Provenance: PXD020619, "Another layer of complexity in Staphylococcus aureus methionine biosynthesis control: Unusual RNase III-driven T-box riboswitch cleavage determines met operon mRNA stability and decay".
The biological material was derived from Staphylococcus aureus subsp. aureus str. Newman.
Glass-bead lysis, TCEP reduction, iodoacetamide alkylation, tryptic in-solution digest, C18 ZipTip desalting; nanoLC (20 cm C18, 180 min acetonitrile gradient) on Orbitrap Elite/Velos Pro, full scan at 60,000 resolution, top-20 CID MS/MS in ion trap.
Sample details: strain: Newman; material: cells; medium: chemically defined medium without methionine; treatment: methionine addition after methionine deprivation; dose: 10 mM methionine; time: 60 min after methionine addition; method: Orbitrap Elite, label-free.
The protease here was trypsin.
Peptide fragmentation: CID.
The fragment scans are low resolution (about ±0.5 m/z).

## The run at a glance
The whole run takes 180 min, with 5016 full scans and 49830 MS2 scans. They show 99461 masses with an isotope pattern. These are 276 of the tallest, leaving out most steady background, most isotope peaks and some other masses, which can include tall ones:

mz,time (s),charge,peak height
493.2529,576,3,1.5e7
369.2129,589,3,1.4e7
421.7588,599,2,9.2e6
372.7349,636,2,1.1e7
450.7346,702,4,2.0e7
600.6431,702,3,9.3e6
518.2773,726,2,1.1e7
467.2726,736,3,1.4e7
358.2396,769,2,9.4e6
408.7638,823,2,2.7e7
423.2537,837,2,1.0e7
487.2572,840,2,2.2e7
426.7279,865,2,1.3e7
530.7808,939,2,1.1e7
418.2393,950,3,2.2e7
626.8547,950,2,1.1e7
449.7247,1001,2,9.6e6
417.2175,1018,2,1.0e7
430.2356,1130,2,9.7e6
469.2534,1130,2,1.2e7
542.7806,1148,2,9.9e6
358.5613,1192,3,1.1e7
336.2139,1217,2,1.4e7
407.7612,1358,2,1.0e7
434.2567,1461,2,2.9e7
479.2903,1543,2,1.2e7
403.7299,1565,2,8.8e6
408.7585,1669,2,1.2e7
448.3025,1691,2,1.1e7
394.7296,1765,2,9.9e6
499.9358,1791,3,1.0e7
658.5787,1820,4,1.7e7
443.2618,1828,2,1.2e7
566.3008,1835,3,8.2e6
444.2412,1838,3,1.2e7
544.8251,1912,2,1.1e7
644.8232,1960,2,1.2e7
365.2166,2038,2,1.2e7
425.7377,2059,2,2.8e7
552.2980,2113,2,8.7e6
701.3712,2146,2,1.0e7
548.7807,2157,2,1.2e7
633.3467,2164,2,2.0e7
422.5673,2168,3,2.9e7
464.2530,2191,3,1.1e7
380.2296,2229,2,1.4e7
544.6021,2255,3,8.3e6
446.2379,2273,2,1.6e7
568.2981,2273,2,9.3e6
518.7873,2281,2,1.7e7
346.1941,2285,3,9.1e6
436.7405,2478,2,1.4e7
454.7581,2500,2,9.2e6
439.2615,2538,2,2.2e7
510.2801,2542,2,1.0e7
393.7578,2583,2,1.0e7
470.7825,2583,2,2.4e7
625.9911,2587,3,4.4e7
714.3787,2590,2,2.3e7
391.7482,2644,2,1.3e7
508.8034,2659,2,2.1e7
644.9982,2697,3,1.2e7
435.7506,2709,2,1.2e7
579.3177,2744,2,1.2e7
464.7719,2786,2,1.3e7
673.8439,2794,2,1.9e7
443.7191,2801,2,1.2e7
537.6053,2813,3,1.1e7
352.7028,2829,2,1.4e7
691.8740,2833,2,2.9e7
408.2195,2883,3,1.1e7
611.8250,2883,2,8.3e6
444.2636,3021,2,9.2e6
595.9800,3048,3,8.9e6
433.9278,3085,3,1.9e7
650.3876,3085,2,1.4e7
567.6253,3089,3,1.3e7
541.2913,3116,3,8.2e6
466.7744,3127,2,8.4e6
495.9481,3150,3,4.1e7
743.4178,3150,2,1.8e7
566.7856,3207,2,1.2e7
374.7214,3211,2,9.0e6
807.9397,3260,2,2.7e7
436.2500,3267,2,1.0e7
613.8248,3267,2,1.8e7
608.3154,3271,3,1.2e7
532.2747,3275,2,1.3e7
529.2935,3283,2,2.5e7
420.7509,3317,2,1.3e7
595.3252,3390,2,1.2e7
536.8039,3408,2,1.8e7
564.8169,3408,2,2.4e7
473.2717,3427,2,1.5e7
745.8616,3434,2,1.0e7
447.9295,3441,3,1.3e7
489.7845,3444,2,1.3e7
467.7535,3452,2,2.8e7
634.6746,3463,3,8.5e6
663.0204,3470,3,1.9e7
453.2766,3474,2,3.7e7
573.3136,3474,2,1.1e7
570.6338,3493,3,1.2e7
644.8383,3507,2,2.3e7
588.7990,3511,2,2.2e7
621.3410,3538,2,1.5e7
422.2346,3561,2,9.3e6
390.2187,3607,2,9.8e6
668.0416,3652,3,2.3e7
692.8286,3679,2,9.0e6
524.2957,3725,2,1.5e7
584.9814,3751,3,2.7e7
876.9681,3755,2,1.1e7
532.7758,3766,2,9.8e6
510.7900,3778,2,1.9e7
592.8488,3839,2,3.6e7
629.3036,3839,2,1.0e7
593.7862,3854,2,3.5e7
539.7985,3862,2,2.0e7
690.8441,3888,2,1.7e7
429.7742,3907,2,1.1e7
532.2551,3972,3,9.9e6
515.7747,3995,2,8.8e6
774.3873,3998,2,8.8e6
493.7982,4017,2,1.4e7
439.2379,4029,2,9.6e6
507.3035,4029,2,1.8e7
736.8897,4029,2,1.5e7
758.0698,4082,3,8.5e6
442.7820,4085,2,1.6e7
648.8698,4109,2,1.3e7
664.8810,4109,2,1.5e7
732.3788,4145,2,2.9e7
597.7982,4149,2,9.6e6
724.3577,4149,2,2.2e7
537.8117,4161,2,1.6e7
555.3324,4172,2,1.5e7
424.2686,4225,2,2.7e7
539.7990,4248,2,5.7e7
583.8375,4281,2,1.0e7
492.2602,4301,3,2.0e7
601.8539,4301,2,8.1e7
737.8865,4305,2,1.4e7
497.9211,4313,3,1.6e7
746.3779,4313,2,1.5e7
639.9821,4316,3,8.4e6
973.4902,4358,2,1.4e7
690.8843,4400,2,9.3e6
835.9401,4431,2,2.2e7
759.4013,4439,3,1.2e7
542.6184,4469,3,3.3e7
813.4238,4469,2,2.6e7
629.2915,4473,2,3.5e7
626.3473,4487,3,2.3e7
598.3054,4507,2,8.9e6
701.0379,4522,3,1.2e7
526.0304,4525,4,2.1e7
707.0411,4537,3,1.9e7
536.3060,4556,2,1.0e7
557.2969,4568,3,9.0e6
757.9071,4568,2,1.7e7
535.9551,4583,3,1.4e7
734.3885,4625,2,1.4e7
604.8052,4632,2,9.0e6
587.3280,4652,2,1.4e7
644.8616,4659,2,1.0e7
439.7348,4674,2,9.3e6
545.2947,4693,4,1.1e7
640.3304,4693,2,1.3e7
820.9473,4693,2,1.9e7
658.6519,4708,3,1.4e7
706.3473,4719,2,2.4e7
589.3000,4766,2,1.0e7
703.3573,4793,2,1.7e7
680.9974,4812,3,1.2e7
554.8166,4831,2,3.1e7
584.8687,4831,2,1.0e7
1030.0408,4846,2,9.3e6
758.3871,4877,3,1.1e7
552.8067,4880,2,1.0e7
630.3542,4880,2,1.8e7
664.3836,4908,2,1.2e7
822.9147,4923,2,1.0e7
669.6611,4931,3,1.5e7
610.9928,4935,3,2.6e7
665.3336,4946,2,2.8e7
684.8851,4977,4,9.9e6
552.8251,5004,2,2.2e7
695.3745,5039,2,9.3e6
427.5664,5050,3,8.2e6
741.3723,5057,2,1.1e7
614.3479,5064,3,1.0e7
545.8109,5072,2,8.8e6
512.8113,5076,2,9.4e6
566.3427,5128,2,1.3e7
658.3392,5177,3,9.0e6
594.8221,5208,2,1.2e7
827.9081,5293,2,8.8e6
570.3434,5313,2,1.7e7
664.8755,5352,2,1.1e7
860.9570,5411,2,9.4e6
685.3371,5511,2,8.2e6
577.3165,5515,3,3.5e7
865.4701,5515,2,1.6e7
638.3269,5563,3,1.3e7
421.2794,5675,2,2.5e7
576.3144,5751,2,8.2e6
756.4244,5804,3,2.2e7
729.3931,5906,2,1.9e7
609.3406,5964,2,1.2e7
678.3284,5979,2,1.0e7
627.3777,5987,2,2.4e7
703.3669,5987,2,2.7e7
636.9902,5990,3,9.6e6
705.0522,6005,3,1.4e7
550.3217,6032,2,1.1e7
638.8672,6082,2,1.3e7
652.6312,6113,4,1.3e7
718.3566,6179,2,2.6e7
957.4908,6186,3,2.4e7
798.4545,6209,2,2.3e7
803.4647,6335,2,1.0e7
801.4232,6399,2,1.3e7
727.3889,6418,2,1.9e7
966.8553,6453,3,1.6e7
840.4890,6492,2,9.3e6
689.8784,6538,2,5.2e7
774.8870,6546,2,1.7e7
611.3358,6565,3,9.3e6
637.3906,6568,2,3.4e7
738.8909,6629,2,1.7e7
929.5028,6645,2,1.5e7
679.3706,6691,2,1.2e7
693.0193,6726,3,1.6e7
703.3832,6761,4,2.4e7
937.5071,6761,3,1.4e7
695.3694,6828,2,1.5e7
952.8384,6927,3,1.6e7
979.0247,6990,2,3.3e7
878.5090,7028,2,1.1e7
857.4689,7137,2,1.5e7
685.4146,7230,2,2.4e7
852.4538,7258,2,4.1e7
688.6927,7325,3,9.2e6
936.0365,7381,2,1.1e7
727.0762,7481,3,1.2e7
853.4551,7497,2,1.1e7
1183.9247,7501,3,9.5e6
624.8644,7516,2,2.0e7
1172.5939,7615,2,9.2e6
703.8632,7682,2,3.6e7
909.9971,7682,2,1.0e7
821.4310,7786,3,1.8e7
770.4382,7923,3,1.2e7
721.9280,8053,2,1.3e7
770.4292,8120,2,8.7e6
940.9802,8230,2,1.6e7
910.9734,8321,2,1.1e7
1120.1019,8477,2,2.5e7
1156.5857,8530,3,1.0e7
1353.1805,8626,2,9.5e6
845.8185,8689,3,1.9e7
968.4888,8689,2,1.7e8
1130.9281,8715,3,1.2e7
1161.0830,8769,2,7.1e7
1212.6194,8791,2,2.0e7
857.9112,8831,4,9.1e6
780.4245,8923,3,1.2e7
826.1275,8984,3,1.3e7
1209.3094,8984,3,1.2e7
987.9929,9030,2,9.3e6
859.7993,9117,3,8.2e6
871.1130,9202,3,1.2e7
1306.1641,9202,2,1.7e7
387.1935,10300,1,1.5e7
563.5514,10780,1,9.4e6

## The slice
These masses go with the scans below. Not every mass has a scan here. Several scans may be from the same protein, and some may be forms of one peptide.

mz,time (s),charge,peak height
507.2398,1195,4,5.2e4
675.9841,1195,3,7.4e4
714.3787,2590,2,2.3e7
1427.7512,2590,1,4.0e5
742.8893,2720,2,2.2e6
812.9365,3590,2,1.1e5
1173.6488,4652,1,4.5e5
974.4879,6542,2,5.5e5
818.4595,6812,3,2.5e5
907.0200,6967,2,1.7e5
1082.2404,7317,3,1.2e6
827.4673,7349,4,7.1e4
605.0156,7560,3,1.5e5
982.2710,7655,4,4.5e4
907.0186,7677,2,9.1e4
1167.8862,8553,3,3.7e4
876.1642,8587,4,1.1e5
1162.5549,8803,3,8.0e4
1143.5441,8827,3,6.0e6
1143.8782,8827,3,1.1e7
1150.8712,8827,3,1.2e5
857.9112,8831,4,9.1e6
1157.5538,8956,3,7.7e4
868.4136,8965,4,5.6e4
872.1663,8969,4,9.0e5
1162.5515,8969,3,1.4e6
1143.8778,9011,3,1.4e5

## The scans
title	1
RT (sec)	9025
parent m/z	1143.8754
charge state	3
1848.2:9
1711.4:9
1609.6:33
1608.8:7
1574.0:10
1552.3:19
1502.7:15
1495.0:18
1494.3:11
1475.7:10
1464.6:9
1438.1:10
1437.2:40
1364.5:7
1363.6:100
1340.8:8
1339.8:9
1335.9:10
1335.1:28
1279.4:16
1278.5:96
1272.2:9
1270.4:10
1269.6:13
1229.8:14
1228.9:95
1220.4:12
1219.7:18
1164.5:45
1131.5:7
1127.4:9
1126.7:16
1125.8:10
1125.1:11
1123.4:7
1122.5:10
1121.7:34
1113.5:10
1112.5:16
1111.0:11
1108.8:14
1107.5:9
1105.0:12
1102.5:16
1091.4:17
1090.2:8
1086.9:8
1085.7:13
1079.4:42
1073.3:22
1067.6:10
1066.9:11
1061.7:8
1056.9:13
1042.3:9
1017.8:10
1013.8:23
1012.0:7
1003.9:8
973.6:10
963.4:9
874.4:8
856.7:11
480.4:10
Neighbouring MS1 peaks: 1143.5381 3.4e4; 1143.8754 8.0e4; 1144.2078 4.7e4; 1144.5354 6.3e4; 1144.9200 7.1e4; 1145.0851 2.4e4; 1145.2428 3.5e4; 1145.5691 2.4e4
Matches:
1. VLNDDFGLVEGLMTTIHAYTGDQN(+0.98)TQDAPHR (0.20)
2. VLNDDFGLVEGLMTTIHAYTGDQ(+0.98)NTQDAPHR (0.20)
3. VLNDDFGLVEGLMTTIHAYTGDQNTQ(+0.98)DAPHR (0.15)
Too few site-determining ions to place the modification firmly.
Source protein: Glyceraldehyde-3-phosphate dehydrogenase (gapA, P0A038), if the peptide is right
Peak identities under the best match: y4 = 480.4 | y15^2+ = 856.7 | b8 = 874.4 | y17^2+ = 963.4 | b9 = 973.6 | y18^2+ = 1013.8 | y29^3+ = 1073.3 | y19^2+ = 1079.4 | b10 = 1102.5 | y30^3+ = 1111.0 | a11 = 1131.5 | y21^2+ = 1164.5 | y22^2+ = 1228.9 | y23^2+ = 1278.5 | y24^2+ = 1335.1 | y25^2+ = 1363.6 | y26^2+ = 1437.2 | b27^2+ = 1475.7 | y27^2+ = 1495.0 | y28^2+ = 1552.3 | y29^2+ = 1609.6

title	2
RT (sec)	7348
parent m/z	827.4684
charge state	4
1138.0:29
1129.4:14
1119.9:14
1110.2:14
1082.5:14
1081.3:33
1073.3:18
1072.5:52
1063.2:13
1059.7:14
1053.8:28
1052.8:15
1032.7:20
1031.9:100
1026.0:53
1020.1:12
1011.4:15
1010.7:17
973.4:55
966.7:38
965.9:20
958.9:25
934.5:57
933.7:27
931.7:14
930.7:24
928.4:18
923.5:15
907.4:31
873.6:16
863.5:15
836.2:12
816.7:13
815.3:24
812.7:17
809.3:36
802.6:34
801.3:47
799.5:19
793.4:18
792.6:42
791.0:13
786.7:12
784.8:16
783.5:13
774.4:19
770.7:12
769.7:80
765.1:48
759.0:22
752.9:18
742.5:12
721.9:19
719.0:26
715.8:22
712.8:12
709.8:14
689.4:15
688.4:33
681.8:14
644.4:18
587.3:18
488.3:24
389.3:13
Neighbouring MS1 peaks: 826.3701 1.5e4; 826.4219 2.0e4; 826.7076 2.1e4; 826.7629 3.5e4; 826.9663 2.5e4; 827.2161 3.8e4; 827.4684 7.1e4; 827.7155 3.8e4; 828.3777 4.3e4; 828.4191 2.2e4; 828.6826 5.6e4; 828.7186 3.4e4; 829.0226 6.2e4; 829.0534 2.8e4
Matches:
1. VIPEIDGKLDGGAQRVPVATGSLTELTVVLEK as its M+2 isotope (0.98)
Source protein: Glyceraldehyde-3-phosphate dehydrogenase (gapA, P0A038)
Peak identities: y3 = 389.3 | y4 = 488.3 | y5 = 587.3 | y6 = 688.4 | y6 iso1 = 689.4 | b24^3+ = 792.6 | b17^2+ or b26^3+ = 873.6 | b18^2+ = 923.5 | y8 = 930.7 | y8 iso1 = 931.7 | b19^2+ = 958.9 | y9 or y30^3+ = 1031.9 | b22^2+ = 1081.3 | b23^2+ = 1138.0

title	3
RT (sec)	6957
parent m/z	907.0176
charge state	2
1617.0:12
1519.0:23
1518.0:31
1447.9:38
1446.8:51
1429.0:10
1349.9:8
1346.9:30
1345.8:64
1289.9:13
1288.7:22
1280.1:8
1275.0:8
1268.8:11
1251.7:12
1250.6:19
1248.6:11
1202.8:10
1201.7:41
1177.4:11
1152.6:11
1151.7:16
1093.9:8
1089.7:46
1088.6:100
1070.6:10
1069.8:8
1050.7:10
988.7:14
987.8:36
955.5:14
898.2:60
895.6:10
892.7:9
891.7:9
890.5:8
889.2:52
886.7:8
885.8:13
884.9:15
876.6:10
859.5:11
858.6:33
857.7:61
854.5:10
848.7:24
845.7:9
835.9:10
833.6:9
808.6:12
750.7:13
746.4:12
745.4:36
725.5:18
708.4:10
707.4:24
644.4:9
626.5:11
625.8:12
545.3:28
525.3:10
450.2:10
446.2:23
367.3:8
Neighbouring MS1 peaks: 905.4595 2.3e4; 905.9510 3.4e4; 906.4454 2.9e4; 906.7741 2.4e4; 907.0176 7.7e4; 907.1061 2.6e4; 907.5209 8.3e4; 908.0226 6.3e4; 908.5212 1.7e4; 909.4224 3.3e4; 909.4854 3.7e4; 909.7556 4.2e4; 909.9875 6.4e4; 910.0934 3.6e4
Matches:
1. VPVATGSLTELTVVLE(+57.02)K (0.60)
2. VPVATGSLTELTVVLEK(+57.02) (0.15)
Too few site-determining ions to place the modification firmly.
Source protein: Glyceraldehyde-3-phosphate dehydrogenase (gapA, P0A038), if the peptide is right
Peak identities under the best match: b4 = 367.3 | y3 = 446.2 | b5-H2O = 450.2 | b6 = 525.3 | y4 = 545.3 | y5-H2O = 626.5 | y5 = 644.4 | b8-H2O = 707.4 | b8-H2O iso1 = 708.4 | b8 = 725.5 | y6 = 745.4 | y6 iso1 = 746.4 | b9-H2O = 808.6 | y16^2+ = 857.7 | prec-H2O^2+ = 898.2 | b10 = 955.5 | y8 = 987.8 | y8 iso1 = 988.7 | b11-H2O = 1050.7 | y9-H2O = 1070.6 | y9 = 1088.6 | y9 iso1 = 1089.7 | b12-H2O = 1151.7 | b12-H2O iso1 = 1152.6 | y10 = 1201.7 | y10 iso1 = 1202.8 | b13-H2O = 1250.6 | b13-H2O iso1 = 1251.7 | b13 = 1268.8 | y11 = 1288.7 | y11 iso1 = 1289.9 | y12 = 1345.8 | y12 iso1 = 1346.9 | y13 = 1446.8 | y13 iso1 = 1447.9 | y14 = 1518.0 | y14 iso1 = 1519.0 | y15 = 1617.0

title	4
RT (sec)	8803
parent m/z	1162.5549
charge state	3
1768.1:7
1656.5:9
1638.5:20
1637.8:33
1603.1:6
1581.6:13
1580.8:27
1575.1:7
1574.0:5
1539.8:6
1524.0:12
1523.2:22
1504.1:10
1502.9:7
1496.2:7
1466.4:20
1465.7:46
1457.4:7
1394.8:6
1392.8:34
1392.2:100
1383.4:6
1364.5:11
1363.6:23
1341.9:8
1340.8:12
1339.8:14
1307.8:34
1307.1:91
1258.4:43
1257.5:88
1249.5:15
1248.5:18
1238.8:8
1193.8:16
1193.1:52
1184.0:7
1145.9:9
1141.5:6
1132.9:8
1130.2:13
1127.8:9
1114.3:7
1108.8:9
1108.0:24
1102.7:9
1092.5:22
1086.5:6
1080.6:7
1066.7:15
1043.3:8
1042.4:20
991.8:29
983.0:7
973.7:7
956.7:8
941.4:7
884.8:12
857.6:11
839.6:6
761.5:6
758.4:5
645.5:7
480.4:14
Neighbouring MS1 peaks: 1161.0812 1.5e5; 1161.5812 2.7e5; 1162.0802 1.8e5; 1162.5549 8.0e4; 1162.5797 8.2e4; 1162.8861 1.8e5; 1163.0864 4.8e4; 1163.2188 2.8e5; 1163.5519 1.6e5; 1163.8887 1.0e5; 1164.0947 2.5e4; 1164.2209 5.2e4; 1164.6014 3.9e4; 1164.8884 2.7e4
Matches:
1. VLNDDFGLVEGLMTTIH(+57.02)AYTGDQNTQDAPHR (0.40)
Source protein: Glyceraldehyde-3-phosphate dehydrogenase (gapA, P0A038), if the peptide is right
Peak identities: y4 = 480.4 | b7 = 761.5 | b8-NH3 = 857.6 | y15^2+ = 884.8 | y16^2+ = 941.4 | b9-NH3 = 956.7 | b9 = 973.7 | y17^2+ = 991.8 | y18^2+ = 1042.4 | y9 = 1066.7 | b10 = 1102.7 | y11 = 1238.8 | y22-H2O^2+ = 1248.5 | y22^2+ = 1257.5 | y12 = 1339.8 | y12 iso1 = 1340.8 | y24^2+ = 1363.6 | y13 = 1502.9 | b27^2+ = 1504.1 | y14 = 1574.0 | b30^2+ = 1656.5 | y15 = 1768.1

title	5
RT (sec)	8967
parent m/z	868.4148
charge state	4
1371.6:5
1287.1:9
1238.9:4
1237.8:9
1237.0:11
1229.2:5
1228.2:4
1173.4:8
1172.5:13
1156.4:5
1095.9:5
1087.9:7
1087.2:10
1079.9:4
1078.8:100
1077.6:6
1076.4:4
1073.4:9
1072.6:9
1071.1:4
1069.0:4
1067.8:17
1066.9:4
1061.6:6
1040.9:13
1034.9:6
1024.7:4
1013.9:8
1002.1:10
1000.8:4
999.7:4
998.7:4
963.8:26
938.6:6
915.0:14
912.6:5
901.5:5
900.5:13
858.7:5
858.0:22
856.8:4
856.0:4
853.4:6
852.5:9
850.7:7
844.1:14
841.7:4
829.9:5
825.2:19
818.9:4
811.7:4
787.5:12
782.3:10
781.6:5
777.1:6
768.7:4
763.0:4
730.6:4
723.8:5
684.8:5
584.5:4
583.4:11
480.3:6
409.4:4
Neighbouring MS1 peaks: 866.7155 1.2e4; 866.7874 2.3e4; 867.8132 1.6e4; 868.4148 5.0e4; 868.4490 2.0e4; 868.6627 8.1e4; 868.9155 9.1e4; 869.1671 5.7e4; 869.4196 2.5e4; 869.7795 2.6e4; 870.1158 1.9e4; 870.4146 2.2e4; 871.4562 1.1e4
Matches:
1. (+26.02)-VLNDDFGLVEGLM(+15.99)TTIHAYTGDQNTQDAPHR (0.85)
Source protein: Glyceraldehyde-3-phosphate dehydrogenase (gapA, P0A038)
Peak identities: y3 = 409.4 | y4 = 480.3 | b5 = 583.4 | b5 iso1 = 584.5 | b6 = 730.6 | b7 = 787.5 | y15^2+ = 856.0 | y23^3+ = 858.0 | b8 = 900.5 | b8 iso1 = 901.5 | y16^2+ = 912.6 | y8 = 938.6 | y27^3+ = 1002.1 | y19^2+ = 1087.2 | y21^2+ = 1172.5 | y22^2+ = 1237.0

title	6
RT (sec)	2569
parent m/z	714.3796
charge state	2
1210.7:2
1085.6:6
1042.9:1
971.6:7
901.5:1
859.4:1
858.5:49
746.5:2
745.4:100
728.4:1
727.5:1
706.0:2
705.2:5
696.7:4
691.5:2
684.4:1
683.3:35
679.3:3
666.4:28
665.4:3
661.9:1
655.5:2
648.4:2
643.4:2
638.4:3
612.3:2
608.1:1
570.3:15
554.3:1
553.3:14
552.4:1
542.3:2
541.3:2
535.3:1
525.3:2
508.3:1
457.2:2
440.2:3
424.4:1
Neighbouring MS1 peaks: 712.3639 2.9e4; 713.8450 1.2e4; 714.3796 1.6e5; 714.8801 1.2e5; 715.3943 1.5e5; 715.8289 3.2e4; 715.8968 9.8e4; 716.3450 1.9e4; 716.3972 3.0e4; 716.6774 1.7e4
Matches:
1. AAAENIIPNSTGAAK (0.99)
Source protein: Glyceraldehyde-3-phosphate dehydrogenase (gapA, P0A038)
Peak identities: b5-NH3 = 440.2 | a6 = 542.3 | b6-NH3 = 553.3 | b6-NH3 iso1 = 554.3 | b6 = 570.3 | y13^2+ = 643.4 | y7 = 648.4 | a7 = 655.5 | b7-H2O = 665.4 | b7-NH3 = 666.4 | b7 = 683.3 | b7 iso1 = 684.4 | y8 = 745.4 | y8 iso1 = 746.5 | y9 = 858.5 | y9 iso1 = 859.4 | y10 = 971.6 | y11 = 1085.6 | b13 = 1210.7

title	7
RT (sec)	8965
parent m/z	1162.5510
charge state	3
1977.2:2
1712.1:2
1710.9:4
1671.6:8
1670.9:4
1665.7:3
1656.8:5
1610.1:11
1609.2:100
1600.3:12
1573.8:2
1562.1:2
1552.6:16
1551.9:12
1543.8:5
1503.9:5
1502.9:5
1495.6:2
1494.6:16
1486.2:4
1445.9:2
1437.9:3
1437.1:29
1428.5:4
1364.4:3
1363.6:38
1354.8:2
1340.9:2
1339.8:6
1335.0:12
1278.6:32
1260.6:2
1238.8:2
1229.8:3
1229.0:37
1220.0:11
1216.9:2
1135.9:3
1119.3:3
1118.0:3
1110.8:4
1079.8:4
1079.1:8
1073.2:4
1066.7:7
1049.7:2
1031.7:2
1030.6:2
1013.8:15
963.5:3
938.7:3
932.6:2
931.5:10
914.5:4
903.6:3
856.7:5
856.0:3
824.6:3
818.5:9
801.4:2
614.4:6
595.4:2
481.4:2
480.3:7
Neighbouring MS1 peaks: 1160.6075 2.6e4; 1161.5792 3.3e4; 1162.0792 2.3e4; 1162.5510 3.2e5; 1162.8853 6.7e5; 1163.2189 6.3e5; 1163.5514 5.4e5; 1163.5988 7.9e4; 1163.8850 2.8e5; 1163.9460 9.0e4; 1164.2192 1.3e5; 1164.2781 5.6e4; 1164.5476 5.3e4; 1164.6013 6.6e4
Compared with scan 5, this peptide measures about 15.00 Da heavier. The peaks in common include that scan's y4, y8 and y15^2+.
Matches:
1. (+57.02)-VLNDDFGLVEGLMTTIHAYTGDQNTQDAPHR (0.85)
Source protein: Glyceraldehyde-3-phosphate dehydrogenase (gapA, P0A038)
Peak identities: y4 = 480.3 | y5 = 595.4 | b5 = 614.4 | b7 = 818.5 | y7 = 824.6 | y15^2+ = 856.0 | b8-NH3 = 914.5 | b8 = 931.5 | b8 iso1 = 932.6 | y8 = 938.7 | y18^2+ = 1013.8 | b9 = 1030.6 | y9 = 1066.7 | y29^3+ = 1073.2 | y19^2+ = 1079.1 | y30^3+ = 1110.8 | y20^2+ = 1135.9 | b11 = 1216.9 | y22-H2O^2+ = 1220.0 | y22^2+ = 1229.0 | y11 = 1238.8 | y23^2+ = 1278.6 | y24^2+ = 1335.0 | y12 = 1339.8 | y12 iso1 = 1340.9 | y25^2+ = 1363.6 | y26^2+ = 1437.1 | y27^2+ = 1494.6 | y13 = 1502.9 | y28^2+ = 1551.9 | y14 = 1573.8 | y30^2+ = 1665.7 | y15 = 1710.9 | y15 iso1 = 1712.1

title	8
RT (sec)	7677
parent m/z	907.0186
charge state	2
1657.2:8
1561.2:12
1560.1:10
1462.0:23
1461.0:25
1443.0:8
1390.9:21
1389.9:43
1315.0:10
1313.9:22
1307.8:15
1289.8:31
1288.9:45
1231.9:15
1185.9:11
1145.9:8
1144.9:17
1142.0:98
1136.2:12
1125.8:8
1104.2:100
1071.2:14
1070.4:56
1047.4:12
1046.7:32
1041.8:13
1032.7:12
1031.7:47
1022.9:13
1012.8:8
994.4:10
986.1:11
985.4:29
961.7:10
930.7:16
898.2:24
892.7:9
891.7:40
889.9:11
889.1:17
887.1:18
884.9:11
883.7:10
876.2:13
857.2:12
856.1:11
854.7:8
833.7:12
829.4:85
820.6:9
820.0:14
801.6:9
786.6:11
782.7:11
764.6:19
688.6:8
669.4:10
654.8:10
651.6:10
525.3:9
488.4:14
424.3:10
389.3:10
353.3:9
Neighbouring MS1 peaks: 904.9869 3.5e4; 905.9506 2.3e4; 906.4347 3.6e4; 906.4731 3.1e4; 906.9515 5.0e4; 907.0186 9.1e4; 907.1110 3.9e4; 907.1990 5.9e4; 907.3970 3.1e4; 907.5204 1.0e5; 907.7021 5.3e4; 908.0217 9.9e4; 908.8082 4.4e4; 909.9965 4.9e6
Matches:
1. (+57.02)-VPVATGSLTELTVVLEK (0.80)
Source protein: Glyceraldehyde-3-phosphate dehydrogenase (gapA, P0A038), if the peptide is right
Peak identities: b3 = 353.3 | y3 = 389.3 | b4 = 424.3 | y4 = 488.4 | b5 = 525.3 | b7-H2O = 651.6 | b7 = 669.4 | y6 = 688.6 | b8-H2O = 764.6 | y7 = 801.6 | y16^2+ = 829.4 | b9 = 883.7 | prec-H2O^2+ = 898.2 | y8 = 930.7 | b10 = 1012.8 | y9 = 1031.7 | y9 iso1 = 1032.7 | b11 = 1125.8 | y10 = 1144.9 | y10 iso1 = 1145.9 | y11 = 1231.9 | y12 = 1288.9 | y12 iso1 = 1289.8 | b13-H2O = 1307.8 | y13 = 1389.9 | y13 iso1 = 1390.9 | y14 = 1461.0 | y14 iso1 = 1462.0 | y15 = 1560.1 | y16 = 1657.2

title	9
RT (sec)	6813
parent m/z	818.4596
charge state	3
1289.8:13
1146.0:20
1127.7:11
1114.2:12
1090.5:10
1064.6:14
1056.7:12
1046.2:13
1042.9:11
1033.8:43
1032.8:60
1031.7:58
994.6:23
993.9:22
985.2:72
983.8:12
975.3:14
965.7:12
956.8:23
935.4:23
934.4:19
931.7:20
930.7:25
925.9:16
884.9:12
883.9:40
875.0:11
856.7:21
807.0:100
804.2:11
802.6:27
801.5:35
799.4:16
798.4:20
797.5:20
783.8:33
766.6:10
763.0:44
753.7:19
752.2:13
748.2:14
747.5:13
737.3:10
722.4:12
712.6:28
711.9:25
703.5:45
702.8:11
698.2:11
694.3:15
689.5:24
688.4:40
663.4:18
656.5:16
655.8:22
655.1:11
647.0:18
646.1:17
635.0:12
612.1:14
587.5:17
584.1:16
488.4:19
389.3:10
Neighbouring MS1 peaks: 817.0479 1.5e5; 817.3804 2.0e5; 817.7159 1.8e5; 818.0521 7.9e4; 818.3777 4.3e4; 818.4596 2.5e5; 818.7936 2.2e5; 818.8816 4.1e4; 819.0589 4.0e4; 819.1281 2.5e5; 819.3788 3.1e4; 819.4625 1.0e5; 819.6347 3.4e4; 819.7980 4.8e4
Matches:
1. LDGGAQRVPVATGSLTELTVVLEK (0.99)
Source protein: Glyceraldehyde-3-phosphate dehydrogenase (gapA, P0A038)
Peak identities: y3 = 389.3 | y4 = 488.4 | y5 = 587.5 | b13^2+ = 612.1 | b14^2+ = 655.8 | y6 = 688.4 | b15^2+ = 711.9 | b8 = 797.5 | y7 = 801.5 | b18^2+ = 883.9 | y8 = 930.7 | y18^2+ = 956.8 | b20^2+ = 983.8 | y9 = 1031.7 | b11 = 1064.6 | y10-NH3 = 1127.7

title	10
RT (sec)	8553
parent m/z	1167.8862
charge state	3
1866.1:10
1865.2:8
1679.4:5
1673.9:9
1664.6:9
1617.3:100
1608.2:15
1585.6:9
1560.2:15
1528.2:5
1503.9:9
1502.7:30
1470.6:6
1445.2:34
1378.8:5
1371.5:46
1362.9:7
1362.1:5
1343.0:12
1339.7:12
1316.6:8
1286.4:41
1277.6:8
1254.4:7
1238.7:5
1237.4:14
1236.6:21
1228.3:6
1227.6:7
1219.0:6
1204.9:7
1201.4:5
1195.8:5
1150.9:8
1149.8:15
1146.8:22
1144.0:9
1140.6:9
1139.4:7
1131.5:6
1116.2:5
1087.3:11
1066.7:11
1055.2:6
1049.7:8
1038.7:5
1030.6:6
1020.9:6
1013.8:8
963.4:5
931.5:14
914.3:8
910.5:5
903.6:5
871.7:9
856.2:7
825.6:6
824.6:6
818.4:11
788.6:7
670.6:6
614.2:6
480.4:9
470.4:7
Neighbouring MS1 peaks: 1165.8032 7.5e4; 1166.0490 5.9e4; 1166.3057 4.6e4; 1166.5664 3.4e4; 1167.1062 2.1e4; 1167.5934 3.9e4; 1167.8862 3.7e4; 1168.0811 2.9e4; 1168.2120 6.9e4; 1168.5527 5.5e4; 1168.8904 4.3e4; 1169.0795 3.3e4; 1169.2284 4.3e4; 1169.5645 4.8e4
Relative to scan 7, this peptide measures about 16.01 Da heavier. Recurring here: scan 7's b8, b9, y4, y9, y11, y13, y15^2+ and y18^2+. Moved by the same mass, divided by the ion's charge: that scan's y19^2+ to 1087.3, y20^2+ to 1144.0, y22^2+ to 1236.6, y23^2+ to 1286.4, y24^2+ to 1343.0.
Matches:
1. (+57.02)-VLNDDFGLVEGLM(+15.99)TTIHAYTGDQNTQDAPHR (0.65)
Source protein: Glyceraldehyde-3-phosphate dehydrogenase (gapA, P0A038), if the peptide is right
Peak identities: y4 = 480.4 | b7 = 818.4 | y15^2+ = 856.2 | b8 = 931.5 | y18^2+ = 1013.8 | b9 = 1030.6 | y9 = 1066.7 | y19^2+ = 1087.3 | y20^2+ = 1144.0 | y22-H2O^2+ = 1227.6 | y22^2+ = 1236.6 | y11 = 1238.7 | y23^2+ = 1286.4 | y12 or b24^2+ = 1339.7 | y24^2+ = 1343.0 | y25^2+ = 1371.5 | y26^2+ or b26-H2O^2+ = 1445.2 | y13 = 1502.7 | y13 iso1 = 1503.9 | y28^2+ = 1560.2 | b30^2+ or y30-H2O^2+ = 1664.6

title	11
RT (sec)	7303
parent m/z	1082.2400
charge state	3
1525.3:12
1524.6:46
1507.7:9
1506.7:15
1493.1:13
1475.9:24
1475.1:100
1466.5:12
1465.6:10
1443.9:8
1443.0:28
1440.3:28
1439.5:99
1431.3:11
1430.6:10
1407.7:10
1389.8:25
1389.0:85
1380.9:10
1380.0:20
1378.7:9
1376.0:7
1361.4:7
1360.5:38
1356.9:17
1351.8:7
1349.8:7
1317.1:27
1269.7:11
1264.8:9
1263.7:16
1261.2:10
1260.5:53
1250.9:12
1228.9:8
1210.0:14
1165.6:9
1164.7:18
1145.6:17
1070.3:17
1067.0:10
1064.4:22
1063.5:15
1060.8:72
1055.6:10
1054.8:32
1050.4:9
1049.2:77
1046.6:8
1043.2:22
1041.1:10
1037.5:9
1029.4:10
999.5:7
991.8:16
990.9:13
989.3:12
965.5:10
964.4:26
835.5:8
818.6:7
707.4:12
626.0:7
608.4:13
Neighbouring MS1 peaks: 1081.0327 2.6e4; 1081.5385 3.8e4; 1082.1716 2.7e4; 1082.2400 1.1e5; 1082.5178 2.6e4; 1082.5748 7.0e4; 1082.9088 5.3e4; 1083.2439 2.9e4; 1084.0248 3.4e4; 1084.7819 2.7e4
Matches:
1. VPVATGSLTELTVVLEKQ(+0.98)DVTVEQVNEAM(+15.99)K (0.80)
2. VPVATGSLTELTVVLEKQDVTVEQVNEAM(+15.99)K as its M+1 isotope (0.10)
The extra dalton could be deamidation or an isotope peak.
Source protein: Glyceraldehyde-3-phosphate dehydrogenase (gapA, P0A038)
Peak identities under the best match: y5 = 608.4 | y6 = 707.4 | y7 = 835.5 | y8 = 964.4 | y8 iso1 = 965.5 | y17^2+ = 989.3 | b19^2+ = 991.8 | b20^2+ = 1041.1 | y9-NH3 = 1046.6 | y9 = 1063.5 | y20^2+ = 1145.6 | y10 = 1164.7 | y10 iso1 = 1165.6 | b13-H2O = 1250.9 | y22^2+ = 1260.5 | y11 = 1263.7 | y11 iso1 = 1264.8 | b24^2+ = 1269.7 | b14-H2O = 1349.8 | y24-H2O^2+ = 1351.8 | y24^2+ = 1360.5 | y12 = 1378.7 | y25^2+ = 1389.0 | y26^2+ = 1439.5 | y27^2+ = 1475.1 | y28^2+ = 1524.6

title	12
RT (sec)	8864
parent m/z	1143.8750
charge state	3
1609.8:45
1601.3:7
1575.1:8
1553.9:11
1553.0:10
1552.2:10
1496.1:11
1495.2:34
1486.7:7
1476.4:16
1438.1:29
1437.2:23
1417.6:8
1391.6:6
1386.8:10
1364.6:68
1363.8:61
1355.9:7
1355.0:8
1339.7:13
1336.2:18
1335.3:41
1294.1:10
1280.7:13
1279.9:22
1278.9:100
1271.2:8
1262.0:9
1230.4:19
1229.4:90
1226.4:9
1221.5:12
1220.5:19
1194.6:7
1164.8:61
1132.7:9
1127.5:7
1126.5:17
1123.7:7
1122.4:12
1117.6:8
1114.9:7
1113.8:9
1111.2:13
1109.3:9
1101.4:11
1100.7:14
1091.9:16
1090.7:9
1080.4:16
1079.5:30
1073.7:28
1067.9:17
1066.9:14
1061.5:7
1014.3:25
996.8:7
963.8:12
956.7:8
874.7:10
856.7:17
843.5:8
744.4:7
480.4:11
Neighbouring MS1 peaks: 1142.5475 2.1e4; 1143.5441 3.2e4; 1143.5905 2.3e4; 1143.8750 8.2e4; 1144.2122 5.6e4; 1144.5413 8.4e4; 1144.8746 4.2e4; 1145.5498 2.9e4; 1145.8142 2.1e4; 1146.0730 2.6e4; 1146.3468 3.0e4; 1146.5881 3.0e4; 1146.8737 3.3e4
Matches:
1. VLNDDFGLVEGLMTTIHAYTGDQN(+0.98)TQDAPHR (0.15)
2. VLNDDFGLVEGLMTTIHAYTGDQNTQ(+0.98)DAPHR (0.10)
3. VLNDDFGLVEGLMTTIHAYTGDQ(+0.98)NTQDAPHR (0.10)
Too few site-determining ions to place the modification firmly.
Source protein: Glyceraldehyde-3-phosphate dehydrogenase (gapA, P0A038), if the peptide is right
Peak identities under the best match: y4 = 480.4 | b7-NH3 = 744.4 | y15^2+ = 856.7 | y17^2+ or b18^2+ = 963.8 | y27^3+ = 996.8 | y18^2+ = 1014.3 | y19^2+ = 1079.5 | y30^3+ = 1111.2 | y21^2+ = 1164.8 | y22^2+ = 1229.4 | y23^2+ = 1278.9 | y24^2+ = 1335.3 | y25^2+ = 1363.8 | y26^2+ = 1437.2 | y28^2+ = 1552.2

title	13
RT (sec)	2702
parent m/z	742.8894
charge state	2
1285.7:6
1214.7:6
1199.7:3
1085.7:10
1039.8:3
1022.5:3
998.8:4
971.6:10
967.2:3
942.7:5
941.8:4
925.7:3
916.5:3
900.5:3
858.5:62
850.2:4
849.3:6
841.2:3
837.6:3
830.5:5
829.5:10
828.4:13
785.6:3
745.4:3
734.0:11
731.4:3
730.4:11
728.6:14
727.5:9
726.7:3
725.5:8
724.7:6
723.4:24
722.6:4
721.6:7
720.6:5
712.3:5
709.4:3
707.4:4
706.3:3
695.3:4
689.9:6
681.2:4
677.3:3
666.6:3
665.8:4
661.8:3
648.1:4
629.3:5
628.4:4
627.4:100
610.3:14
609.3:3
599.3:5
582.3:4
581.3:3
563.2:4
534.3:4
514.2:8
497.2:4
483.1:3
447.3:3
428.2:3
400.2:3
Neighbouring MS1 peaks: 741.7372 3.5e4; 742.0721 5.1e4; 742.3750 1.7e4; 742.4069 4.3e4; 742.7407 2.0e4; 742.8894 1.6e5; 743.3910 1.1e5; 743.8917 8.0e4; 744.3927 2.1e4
Relative to scan 6, this peptide measures about 57.02 Da heavier. The peaks in common include that scan's y8, y9, y10 and y11. Shifted by that mass: scan 6's b6 to 627.4.
Matches:
1. (+57.02)-AAAENIIPNSTGAAK (0.60)
Source protein: Glyceraldehyde-3-phosphate dehydrogenase (gapA, P0A038), if the peptide is right
Peak identities: b4 = 400.2 | y5 = 447.3 | b5-NH3 = 497.2 | b5 = 514.2 | y6 = 534.3 | b6-H2O = 609.3 | b6-NH3 = 610.3 | b6 = 627.4 | b6 iso1 = 628.4 | b7-NH3 = 723.4 | prec-H2O^2+ = 734.0 | y8 = 745.4 | b8 = 837.6 | y9 = 858.5 | y10 = 971.6 | y11 = 1085.7 | y12 = 1214.7 | y13 = 1285.7

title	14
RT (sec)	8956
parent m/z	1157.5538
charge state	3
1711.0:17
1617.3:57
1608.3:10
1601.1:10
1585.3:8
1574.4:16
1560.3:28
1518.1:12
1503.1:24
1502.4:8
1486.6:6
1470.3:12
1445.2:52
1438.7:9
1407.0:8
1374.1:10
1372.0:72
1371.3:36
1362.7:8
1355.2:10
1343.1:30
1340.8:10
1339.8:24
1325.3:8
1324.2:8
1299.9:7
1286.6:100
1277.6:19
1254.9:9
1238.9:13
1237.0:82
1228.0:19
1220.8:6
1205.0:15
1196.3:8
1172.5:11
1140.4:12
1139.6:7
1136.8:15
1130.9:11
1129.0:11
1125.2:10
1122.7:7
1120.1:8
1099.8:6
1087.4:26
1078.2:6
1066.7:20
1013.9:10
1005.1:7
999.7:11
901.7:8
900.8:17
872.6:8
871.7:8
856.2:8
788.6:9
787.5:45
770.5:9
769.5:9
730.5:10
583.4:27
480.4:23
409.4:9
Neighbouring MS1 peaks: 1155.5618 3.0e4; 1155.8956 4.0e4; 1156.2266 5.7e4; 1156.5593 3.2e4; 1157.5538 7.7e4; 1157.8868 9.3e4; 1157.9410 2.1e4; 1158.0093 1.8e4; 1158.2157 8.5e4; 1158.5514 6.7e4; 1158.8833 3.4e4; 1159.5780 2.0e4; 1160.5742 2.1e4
The same neutral mass as scan 5, at another charge and at about the same time. Shared peaks include scan 5's b7, b8, y3, y4, y15^2+, y19^2+, y21^2+ and y22^2+.
Matches:
1. (+26.02)-VLNDDFGLVEGLM(+15.99)TTIHAYTGDQNTQDAPHR (0.85)
Source protein: Glyceraldehyde-3-phosphate dehydrogenase (gapA, P0A038)
Peak identities: y3 = 409.4 | y4 = 480.4 | b5 = 583.4 | b6 = 730.5 | b7-H2O = 769.5 | b7-NH3 = 770.5 | b7 = 787.5 | b7 iso1 = 788.6 | y15^2+ = 856.2 | b8 = 900.8 | b8 iso1 = 901.7 | b9 = 999.7 | y18^2+ = 1013.9 | y9 = 1066.7 | y19-H2O^2+ = 1078.2 | y19^2+ = 1087.4 | b30^3+ = 1099.8 | b21-H2O^2+ = 1136.8 | y21^2+ = 1172.5 | y11-H2O = 1220.8 | y22^2+ = 1237.0 | b24^2+ = 1324.2 | y12 = 1339.8 | y12 iso1 = 1340.8 | y25^2+ = 1371.3 | b26^2+ = 1438.7 | y27^2+ = 1502.4 | y15 = 1711.0

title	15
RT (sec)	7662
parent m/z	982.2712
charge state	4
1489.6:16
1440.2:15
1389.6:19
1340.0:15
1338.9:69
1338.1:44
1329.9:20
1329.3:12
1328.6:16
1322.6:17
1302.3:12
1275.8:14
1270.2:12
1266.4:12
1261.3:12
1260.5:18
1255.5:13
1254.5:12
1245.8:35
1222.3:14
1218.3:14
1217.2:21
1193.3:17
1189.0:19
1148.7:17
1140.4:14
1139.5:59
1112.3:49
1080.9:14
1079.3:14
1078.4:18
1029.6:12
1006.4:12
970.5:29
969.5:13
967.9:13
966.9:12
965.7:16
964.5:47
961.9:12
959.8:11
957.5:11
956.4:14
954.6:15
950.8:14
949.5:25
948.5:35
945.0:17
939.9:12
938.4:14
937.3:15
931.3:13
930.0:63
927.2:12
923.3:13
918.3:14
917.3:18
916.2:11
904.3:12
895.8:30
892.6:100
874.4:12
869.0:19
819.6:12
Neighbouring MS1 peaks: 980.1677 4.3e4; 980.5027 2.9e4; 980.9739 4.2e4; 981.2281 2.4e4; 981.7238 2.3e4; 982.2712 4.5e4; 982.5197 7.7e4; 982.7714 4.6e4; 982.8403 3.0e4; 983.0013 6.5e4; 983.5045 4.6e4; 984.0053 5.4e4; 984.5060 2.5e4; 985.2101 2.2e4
Matches:
1. LDGGAQRVPVATGSLTELTVVLEKQDVTVEQVNEAMK as its M+1 isotope (0.75)
Source protein: Glyceraldehyde-3-phosphate dehydrogenase (gapA, P0A038), if the peptide is right
Peak identities: y8 = 948.5 | y8 iso1 = 949.5 | b32^3+ = 1112.3 | y10 or b12-NH3 = 1148.7 | b29^2+ = 1489.6

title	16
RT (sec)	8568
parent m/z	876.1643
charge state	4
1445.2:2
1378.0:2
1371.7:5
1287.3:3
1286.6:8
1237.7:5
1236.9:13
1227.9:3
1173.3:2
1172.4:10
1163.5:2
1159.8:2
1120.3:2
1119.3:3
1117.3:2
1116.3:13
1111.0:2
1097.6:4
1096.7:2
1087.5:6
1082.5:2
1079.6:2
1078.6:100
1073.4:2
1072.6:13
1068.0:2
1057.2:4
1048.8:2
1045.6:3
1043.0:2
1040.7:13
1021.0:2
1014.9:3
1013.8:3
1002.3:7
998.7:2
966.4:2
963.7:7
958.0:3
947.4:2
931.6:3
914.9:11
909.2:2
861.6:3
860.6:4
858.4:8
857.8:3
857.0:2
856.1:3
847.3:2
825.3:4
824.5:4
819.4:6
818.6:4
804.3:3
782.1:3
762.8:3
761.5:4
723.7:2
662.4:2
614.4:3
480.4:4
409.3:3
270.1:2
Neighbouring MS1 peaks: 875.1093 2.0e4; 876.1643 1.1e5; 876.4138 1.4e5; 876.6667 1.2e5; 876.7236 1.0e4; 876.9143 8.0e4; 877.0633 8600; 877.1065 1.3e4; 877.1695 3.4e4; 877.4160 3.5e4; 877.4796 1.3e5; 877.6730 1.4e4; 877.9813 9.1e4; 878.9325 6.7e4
Compared with scan 7, this peptide measures about 16.00 Da heavier. Recurring here: that scan's b5, b7, b8, y4, y7 and y15^2+. Shifted by that mass, divided by the ion's charge: scan 7's y22^2+ to 1236.9, y23^2+ to 1286.6, y29^3+ to 1078.6, y30^3+ to 1116.3.
Matches:
1. (+57.02)-VLNDDFGLVEGLM(+15.99)TTIHAYTGDQNTQDAPHR (0.65)
Source protein: Glyceraldehyde-3-phosphate dehydrogenase (gapA, P0A038), if the peptide is right
Peak identities: y3 = 409.3 | y4 = 480.4 | b5 = 614.4 | b6 = 761.5 | b7 = 818.6 | y7 = 824.5 | y15^2+ = 856.1 | y25^3+ = 914.9 | b8 = 931.6 | y29-H2O^3+ or y29-NH3^3+ = 1072.6 | y29^3+ = 1078.6 | y30^3+ = 1116.3 | y21^2+ = 1172.4 | y22^2+ = 1236.9 | y23^2+ = 1286.6

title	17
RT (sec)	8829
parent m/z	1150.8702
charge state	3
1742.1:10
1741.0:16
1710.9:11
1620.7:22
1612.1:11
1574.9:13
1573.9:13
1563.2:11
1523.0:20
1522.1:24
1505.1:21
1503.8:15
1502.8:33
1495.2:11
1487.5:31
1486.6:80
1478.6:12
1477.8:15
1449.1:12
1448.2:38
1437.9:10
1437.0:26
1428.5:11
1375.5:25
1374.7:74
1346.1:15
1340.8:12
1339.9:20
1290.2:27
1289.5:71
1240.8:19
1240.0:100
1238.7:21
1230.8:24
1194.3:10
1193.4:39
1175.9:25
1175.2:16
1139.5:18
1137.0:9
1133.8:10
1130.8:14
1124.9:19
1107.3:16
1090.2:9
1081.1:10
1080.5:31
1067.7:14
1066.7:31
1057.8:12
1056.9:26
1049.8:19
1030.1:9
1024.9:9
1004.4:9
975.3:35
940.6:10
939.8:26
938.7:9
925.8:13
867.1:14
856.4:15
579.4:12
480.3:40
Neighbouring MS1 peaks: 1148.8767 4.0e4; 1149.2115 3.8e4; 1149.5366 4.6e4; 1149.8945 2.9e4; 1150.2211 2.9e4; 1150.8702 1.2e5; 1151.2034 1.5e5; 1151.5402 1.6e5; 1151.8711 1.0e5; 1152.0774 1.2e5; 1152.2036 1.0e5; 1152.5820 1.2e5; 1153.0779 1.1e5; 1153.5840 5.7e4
Matches: unidentified

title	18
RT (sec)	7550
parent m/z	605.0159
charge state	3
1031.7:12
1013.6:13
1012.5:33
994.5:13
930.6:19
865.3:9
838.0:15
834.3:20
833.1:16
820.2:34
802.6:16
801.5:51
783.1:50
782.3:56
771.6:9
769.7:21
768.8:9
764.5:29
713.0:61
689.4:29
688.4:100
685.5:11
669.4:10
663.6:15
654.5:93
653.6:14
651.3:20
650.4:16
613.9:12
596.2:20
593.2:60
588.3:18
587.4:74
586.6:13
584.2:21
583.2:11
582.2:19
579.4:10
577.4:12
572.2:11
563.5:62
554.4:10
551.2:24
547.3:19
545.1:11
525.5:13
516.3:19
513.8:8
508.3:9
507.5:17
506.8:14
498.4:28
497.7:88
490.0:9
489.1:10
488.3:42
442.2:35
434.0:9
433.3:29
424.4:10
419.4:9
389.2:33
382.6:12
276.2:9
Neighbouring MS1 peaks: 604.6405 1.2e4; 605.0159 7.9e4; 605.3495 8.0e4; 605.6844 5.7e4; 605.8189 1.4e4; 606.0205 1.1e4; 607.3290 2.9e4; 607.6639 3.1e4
Relative to scan 9, this peptide measures about 640.33 Da lighter. The peaks in common include scan 9's y3, y4, y5, y6, y7, y8 and y9. Moved by the same mass, divided by the ion's charge: scan 9's b18^2+ to 563.5 (b11^2+ here), b20^2+ to 663.6 (b13^2+ here).
Matches:
1. (+57.02)-VPVATGSLTELTVVLEK (0.65)
Source protein: Glyceraldehyde-3-phosphate dehydrogenase (gapA, P0A038), if the peptide is right
Peak identities: y2 = 276.2 | y3 = 389.2 | b9-H2O^2+ = 433.3 | b9^2+ = 442.2 | y4 = 488.3 | b10-H2O^2+ = 497.7 | b10^2+ = 506.8 | y9^2+ = 516.3 | a6 or b11-H2O^2+ = 554.4 | b11^2+ = 563.5 | y5 = 587.4 | y5 iso1 = 588.3 | b12^2+ = 613.9 | b7-H2O = 651.3 | b13-H2O^2+ = 654.5 | b13^2+ = 663.6 | b7 = 669.4 | y6 = 688.4 | y6 iso1 = 689.4 | b14^2+ = 713.0 | b15^2+ = 769.7 | b8 = 782.3 | y7 = 801.5 | y7 iso1 = 802.6 | y8 = 930.6 | b10-H2O = 994.5 | b10 = 1012.5 | b10 iso1 = 1013.6 | y9 = 1031.7

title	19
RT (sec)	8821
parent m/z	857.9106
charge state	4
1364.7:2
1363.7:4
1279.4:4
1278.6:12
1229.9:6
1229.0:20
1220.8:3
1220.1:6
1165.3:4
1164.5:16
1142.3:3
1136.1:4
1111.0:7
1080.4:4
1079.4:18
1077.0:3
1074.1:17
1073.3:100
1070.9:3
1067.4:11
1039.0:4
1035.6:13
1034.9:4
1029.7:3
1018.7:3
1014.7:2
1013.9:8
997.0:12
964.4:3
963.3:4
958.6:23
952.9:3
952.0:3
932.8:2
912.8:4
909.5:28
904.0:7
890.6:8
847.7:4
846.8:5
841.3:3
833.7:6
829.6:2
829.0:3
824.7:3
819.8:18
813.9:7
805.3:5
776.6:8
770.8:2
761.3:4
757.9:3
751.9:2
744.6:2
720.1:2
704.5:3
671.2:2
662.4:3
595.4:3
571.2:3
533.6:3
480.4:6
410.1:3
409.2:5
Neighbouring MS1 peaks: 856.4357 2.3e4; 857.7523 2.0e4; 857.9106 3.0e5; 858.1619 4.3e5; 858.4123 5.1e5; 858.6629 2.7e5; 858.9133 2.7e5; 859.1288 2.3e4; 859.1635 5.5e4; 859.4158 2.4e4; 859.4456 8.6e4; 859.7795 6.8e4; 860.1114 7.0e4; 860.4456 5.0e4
Compared with scan 7, the neutral mass is about 57.02 Da lighter. The peaks in common include that scan's y4, y5, y18^2+, y19^2+, y22^2+ and y23^2+. Shifted by that mass: scan 7's b7 to 761.3.
Matches:
1. VLNDDFGLVEGLMTTIHAYTGDQNTQDAPHR (0.99)
Source protein: Glyceraldehyde-3-phosphate dehydrogenase (gapA, P0A038)
Peak identities: y3 = 409.2 | y4 = 480.4 | y5 = 595.4 | b6 = 704.5 | b7 = 761.3 | y22^3+ = 819.8 | y25^3+ = 909.5 | y26^3+ = 958.6 | y27^3+ = 997.0 | y18^2+ = 1013.9 | y19^2+ = 1079.4 | y10-NH3 or y21^2+ = 1164.5 | y22^2+ = 1229.0 | y23^2+ = 1278.6

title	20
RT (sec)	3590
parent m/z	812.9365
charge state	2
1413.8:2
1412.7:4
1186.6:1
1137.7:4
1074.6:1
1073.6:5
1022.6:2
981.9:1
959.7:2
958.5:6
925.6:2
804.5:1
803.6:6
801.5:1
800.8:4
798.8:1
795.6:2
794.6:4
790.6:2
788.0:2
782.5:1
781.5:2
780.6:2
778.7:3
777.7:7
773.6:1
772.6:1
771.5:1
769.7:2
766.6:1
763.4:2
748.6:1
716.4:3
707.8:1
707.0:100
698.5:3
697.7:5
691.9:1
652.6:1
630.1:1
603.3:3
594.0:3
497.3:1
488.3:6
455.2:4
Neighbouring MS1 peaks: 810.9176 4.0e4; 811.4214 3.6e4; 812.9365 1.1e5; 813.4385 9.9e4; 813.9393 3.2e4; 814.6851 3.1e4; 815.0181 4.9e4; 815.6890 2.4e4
Matches:
1. VIPEIDGK(+57.02)LDGGAQR (0.65)
2. VIPEID(+57.02)GKLDGGAQR (0.05)
Too few site-determining ions to place the modification firmly.
Source protein: Glyceraldehyde-3-phosphate dehydrogenase (gapA, P0A038), if the peptide is right
Peak identities under the best match: y5 = 488.3 | y11^2+ = 594.0 | y6 = 603.3 | y13^2+ = 707.0 | y7 = 716.4 | y9 = 958.5 | y9 iso1 = 959.7 | b9 = 1022.6 | y10 = 1073.6 | y10 iso1 = 1074.6 | b10 = 1137.7 | y13 = 1412.7 | y13 iso1 = 1413.8

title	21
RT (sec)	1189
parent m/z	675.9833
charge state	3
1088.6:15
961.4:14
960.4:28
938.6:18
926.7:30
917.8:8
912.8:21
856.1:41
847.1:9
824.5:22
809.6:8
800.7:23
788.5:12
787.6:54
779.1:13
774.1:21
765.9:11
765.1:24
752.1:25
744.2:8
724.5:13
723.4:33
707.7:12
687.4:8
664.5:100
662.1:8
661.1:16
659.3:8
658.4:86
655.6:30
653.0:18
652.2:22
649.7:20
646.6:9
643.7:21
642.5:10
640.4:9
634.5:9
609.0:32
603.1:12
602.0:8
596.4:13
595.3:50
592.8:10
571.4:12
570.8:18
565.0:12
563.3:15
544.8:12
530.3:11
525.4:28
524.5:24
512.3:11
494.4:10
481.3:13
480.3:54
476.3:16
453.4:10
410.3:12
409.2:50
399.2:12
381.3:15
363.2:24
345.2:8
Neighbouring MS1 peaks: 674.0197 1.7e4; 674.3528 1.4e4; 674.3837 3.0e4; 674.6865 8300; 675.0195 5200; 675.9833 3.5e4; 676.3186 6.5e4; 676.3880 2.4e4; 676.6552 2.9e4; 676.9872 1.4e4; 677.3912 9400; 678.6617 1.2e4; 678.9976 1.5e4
Relative to scan 19, the neutral mass is about 1402.69 Da lighter. The peaks in common include scan 19's y3, y4 and y5.
Matches:
1. TTIHAYTGDQNTQDAPHR (0.99)
Source protein: Glyceraldehyde-3-phosphate dehydrogenase (gapA, P0A038)
Peak identities: y3 = 409.2 | y3 iso1 = 410.3 | b4 = 453.4 | y4 = 480.3 | y4 iso1 = 481.3 | b10^2+ = 544.8 | y5 = 595.3 | y5 iso1 = 596.4 | b11^2+ = 602.0 | y16^3+ = 609.0 | b6 = 687.4 | y6 = 723.4 | y6 iso1 = 724.5 | y13^2+ = 752.1 | b14^2+ = 774.1 | y14^2+ = 787.6 | b15^2+ = 809.6 | y7 = 824.5 | y15^2+ = 856.1 | b17^2+ = 926.7 | y8 = 938.6 | b9 = 960.4 | b9 iso1 = 961.4 | b10 = 1088.6

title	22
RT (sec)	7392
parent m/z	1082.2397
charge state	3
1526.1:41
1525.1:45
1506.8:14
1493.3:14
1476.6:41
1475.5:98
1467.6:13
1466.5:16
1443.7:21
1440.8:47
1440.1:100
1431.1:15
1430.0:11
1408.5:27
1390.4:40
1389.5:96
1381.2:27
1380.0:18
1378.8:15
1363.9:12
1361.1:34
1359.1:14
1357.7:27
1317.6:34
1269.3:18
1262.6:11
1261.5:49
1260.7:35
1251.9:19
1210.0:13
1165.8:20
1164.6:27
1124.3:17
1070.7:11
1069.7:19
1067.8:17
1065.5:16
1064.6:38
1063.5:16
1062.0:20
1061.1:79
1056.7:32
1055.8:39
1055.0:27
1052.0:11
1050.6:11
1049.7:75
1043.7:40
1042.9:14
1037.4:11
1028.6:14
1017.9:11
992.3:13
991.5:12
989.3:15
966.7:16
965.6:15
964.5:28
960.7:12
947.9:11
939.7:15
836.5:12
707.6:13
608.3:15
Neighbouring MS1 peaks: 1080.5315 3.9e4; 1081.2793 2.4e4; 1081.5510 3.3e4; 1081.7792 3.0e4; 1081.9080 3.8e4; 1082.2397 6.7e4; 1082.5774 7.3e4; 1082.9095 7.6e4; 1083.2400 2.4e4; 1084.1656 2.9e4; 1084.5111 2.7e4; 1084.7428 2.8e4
Matches:
1. VPVATGSLTELTVVLEKQ(+0.98)DVTVEQVNEAM(+15.99)K (0.55)
2. VPVATGSLTELTVVLEKQDVTVEQ(+0.98)VNEAM(+15.99)K (0.20)
3. VPVATGSLTELTVVLEKQDVTVEQVN(+0.98)EAM(+15.99)K (0.15)
Too few site-determining ions to place the modification firmly.
Source protein: Glyceraldehyde-3-phosphate dehydrogenase (gapA, P0A038)
Peak identities under the best match: y5 = 608.3 | y16^2+ = 939.7 | y8 = 964.5 | y8 iso1 = 965.6 | y17^2+ = 989.3 | b19^2+ = 991.5 | y9 = 1063.5 | y10 = 1164.6 | y10 iso1 = 1165.8 | y21^2+ = 1210.0 | y22^2+ = 1260.7 | y23^2+ = 1317.6 | y24^2+ = 1361.1 | y12 = 1378.8 | y25^2+ = 1389.5 | y26^2+ = 1440.1 | b27^2+ = 1440.8 | y27^2+ = 1475.5 | y28^2+ = 1525.1

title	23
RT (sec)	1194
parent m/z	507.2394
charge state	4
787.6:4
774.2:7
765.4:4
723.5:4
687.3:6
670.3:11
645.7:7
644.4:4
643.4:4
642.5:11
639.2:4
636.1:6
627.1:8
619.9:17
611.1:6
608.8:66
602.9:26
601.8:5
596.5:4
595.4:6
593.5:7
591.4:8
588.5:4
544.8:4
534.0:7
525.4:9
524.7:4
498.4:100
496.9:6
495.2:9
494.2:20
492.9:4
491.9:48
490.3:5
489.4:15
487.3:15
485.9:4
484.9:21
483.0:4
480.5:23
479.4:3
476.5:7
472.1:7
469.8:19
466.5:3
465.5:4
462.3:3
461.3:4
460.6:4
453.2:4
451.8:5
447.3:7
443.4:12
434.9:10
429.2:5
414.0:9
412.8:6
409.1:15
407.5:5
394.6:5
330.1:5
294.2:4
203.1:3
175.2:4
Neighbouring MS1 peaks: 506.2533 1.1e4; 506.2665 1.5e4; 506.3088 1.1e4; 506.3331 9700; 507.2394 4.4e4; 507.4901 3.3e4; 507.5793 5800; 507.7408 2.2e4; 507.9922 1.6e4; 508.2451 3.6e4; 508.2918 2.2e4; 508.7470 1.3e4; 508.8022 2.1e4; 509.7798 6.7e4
Same neutral mass as scan 21, at another charge and at about the same time. The peaks in common include that scan's b4, b6, y3, y4, y5, y6 and y16^3+.
Matches:
1. TTIHAYTGDQNTQDAPHR (0.99)
Source protein: Glyceraldehyde-3-phosphate dehydrogenase (gapA, P0A038)
Peak identities: b2 = 203.1 | y3 = 409.1 | b4 = 453.2 | y8^2+ = 469.8 | y4 = 480.5 | y10^2+ = 591.4 | y5 = 595.4 | y16^3+ = 608.8 | y11^2+ = 619.9 | y17^3+ = 642.5 | y12^2+ = 670.3 | b6 = 687.3 | y6 = 723.5

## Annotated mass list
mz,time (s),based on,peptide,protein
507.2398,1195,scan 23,TTIHAYTGDQNTQDAPHR,gapA
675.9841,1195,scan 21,TTIHAYTGDQNTQDAPHR,gapA
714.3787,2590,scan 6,AAAENIIPNSTGAAK,gapA
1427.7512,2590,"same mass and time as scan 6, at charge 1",AAAENIIPNSTGAAK,gapA
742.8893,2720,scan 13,(+57.02)-AAAENIIPNSTGAAK (uncertain),"gapA, if the peptide is right"
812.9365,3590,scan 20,VIPEIDGK(+57.02)LDGGAQR (uncertain),"gapA, if the peptide is right"
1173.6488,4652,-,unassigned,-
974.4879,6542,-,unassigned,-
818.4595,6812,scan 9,LDGGAQRVPVATGSLTELTVVLEK,gapA
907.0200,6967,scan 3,VPVATGSLTELTVVLE(+57.02)K (uncertain),"gapA, if the peptide is right"
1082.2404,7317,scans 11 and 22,VPVATGSLTELTVVLEKQ(+0.98)DVTVEQVNEAM(+15.99)K (uncertain),gapA
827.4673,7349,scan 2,VIPEIDGKLDGGAQRVPVATGSLTELTVVLEK as its M+2 isotope,gapA
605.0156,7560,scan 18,(+57.02)-VPVATGSLTELTVVLEK (uncertain),"gapA, if the peptide is right"
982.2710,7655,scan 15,LDGGAQRVPVATGSLTELTVVLEKQDVTVEQVNEAMK as its M+1 isotope (uncertain),"gapA, if the peptide is right"
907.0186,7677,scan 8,(+57.02)-VPVATGSLTELTVVLEK (uncertain),"gapA, if the peptide is right"
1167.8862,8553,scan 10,(+57.02)-VLNDDFGLVEGLM(+15.99)TTIHAYTGDQNTQDAPHR (uncertain),"gapA, if the peptide is right"
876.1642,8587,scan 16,(+57.02)-VLNDDFGLVEGLM(+15.99)TTIHAYTGDQNTQDAPHR (uncertain),"gapA, if the peptide is right"
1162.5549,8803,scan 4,VLNDDFGLVEGLMTTIH(+57.02)AYTGDQNTQDAPHR (only a guess),"gapA, if the peptide is right"
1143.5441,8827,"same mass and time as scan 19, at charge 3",VLNDDFGLVEGLMTTIHAYTGDQNTQDAPHR,gapA
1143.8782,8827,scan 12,VLNDDFGLVEGLMTTIHAYTGDQN(+0.98)TQDAPHR (only a guess),"gapA, if the peptide is right"
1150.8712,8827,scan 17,unassigned,-
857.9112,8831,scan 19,VLNDDFGLVEGLMTTIHAYTGDQNTQDAPHR,gapA
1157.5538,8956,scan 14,(+26.02)-VLNDDFGLVEGLM(+15.99)TTIHAYTGDQNTQDAPHR,gapA
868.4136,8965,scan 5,(+26.02)-VLNDDFGLVEGLM(+15.99)TTIHAYTGDQNTQDAPHR,gapA
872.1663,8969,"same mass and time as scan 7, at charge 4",(+57.02)-VLNDDFGLVEGLMTTIHAYTGDQNTQDAPHR,gapA
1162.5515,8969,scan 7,(+57.02)-VLNDDFGLVEGLMTTIHAYTGDQNTQDAPHR,gapA
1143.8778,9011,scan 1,VLNDDFGLVEGLMTTIHAYTGDQN(+0.98)TQDAPHR (only a guess),"gapA, if the peptide is right"

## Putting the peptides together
- Scans 2, 5, 6, 7, 9, 11, 14, 19, 21, 22 and 23: 6 peptides of Glyceraldehyde-3-phosphate dehydrogenase (gapA, P0A038). These scans cover residues 162-192, 201-215 and 220-264 of its 336 residues. Scans 1, 3, 4, 8, 10, 12, 13, 15, 16, 18 and 20 may belong here too.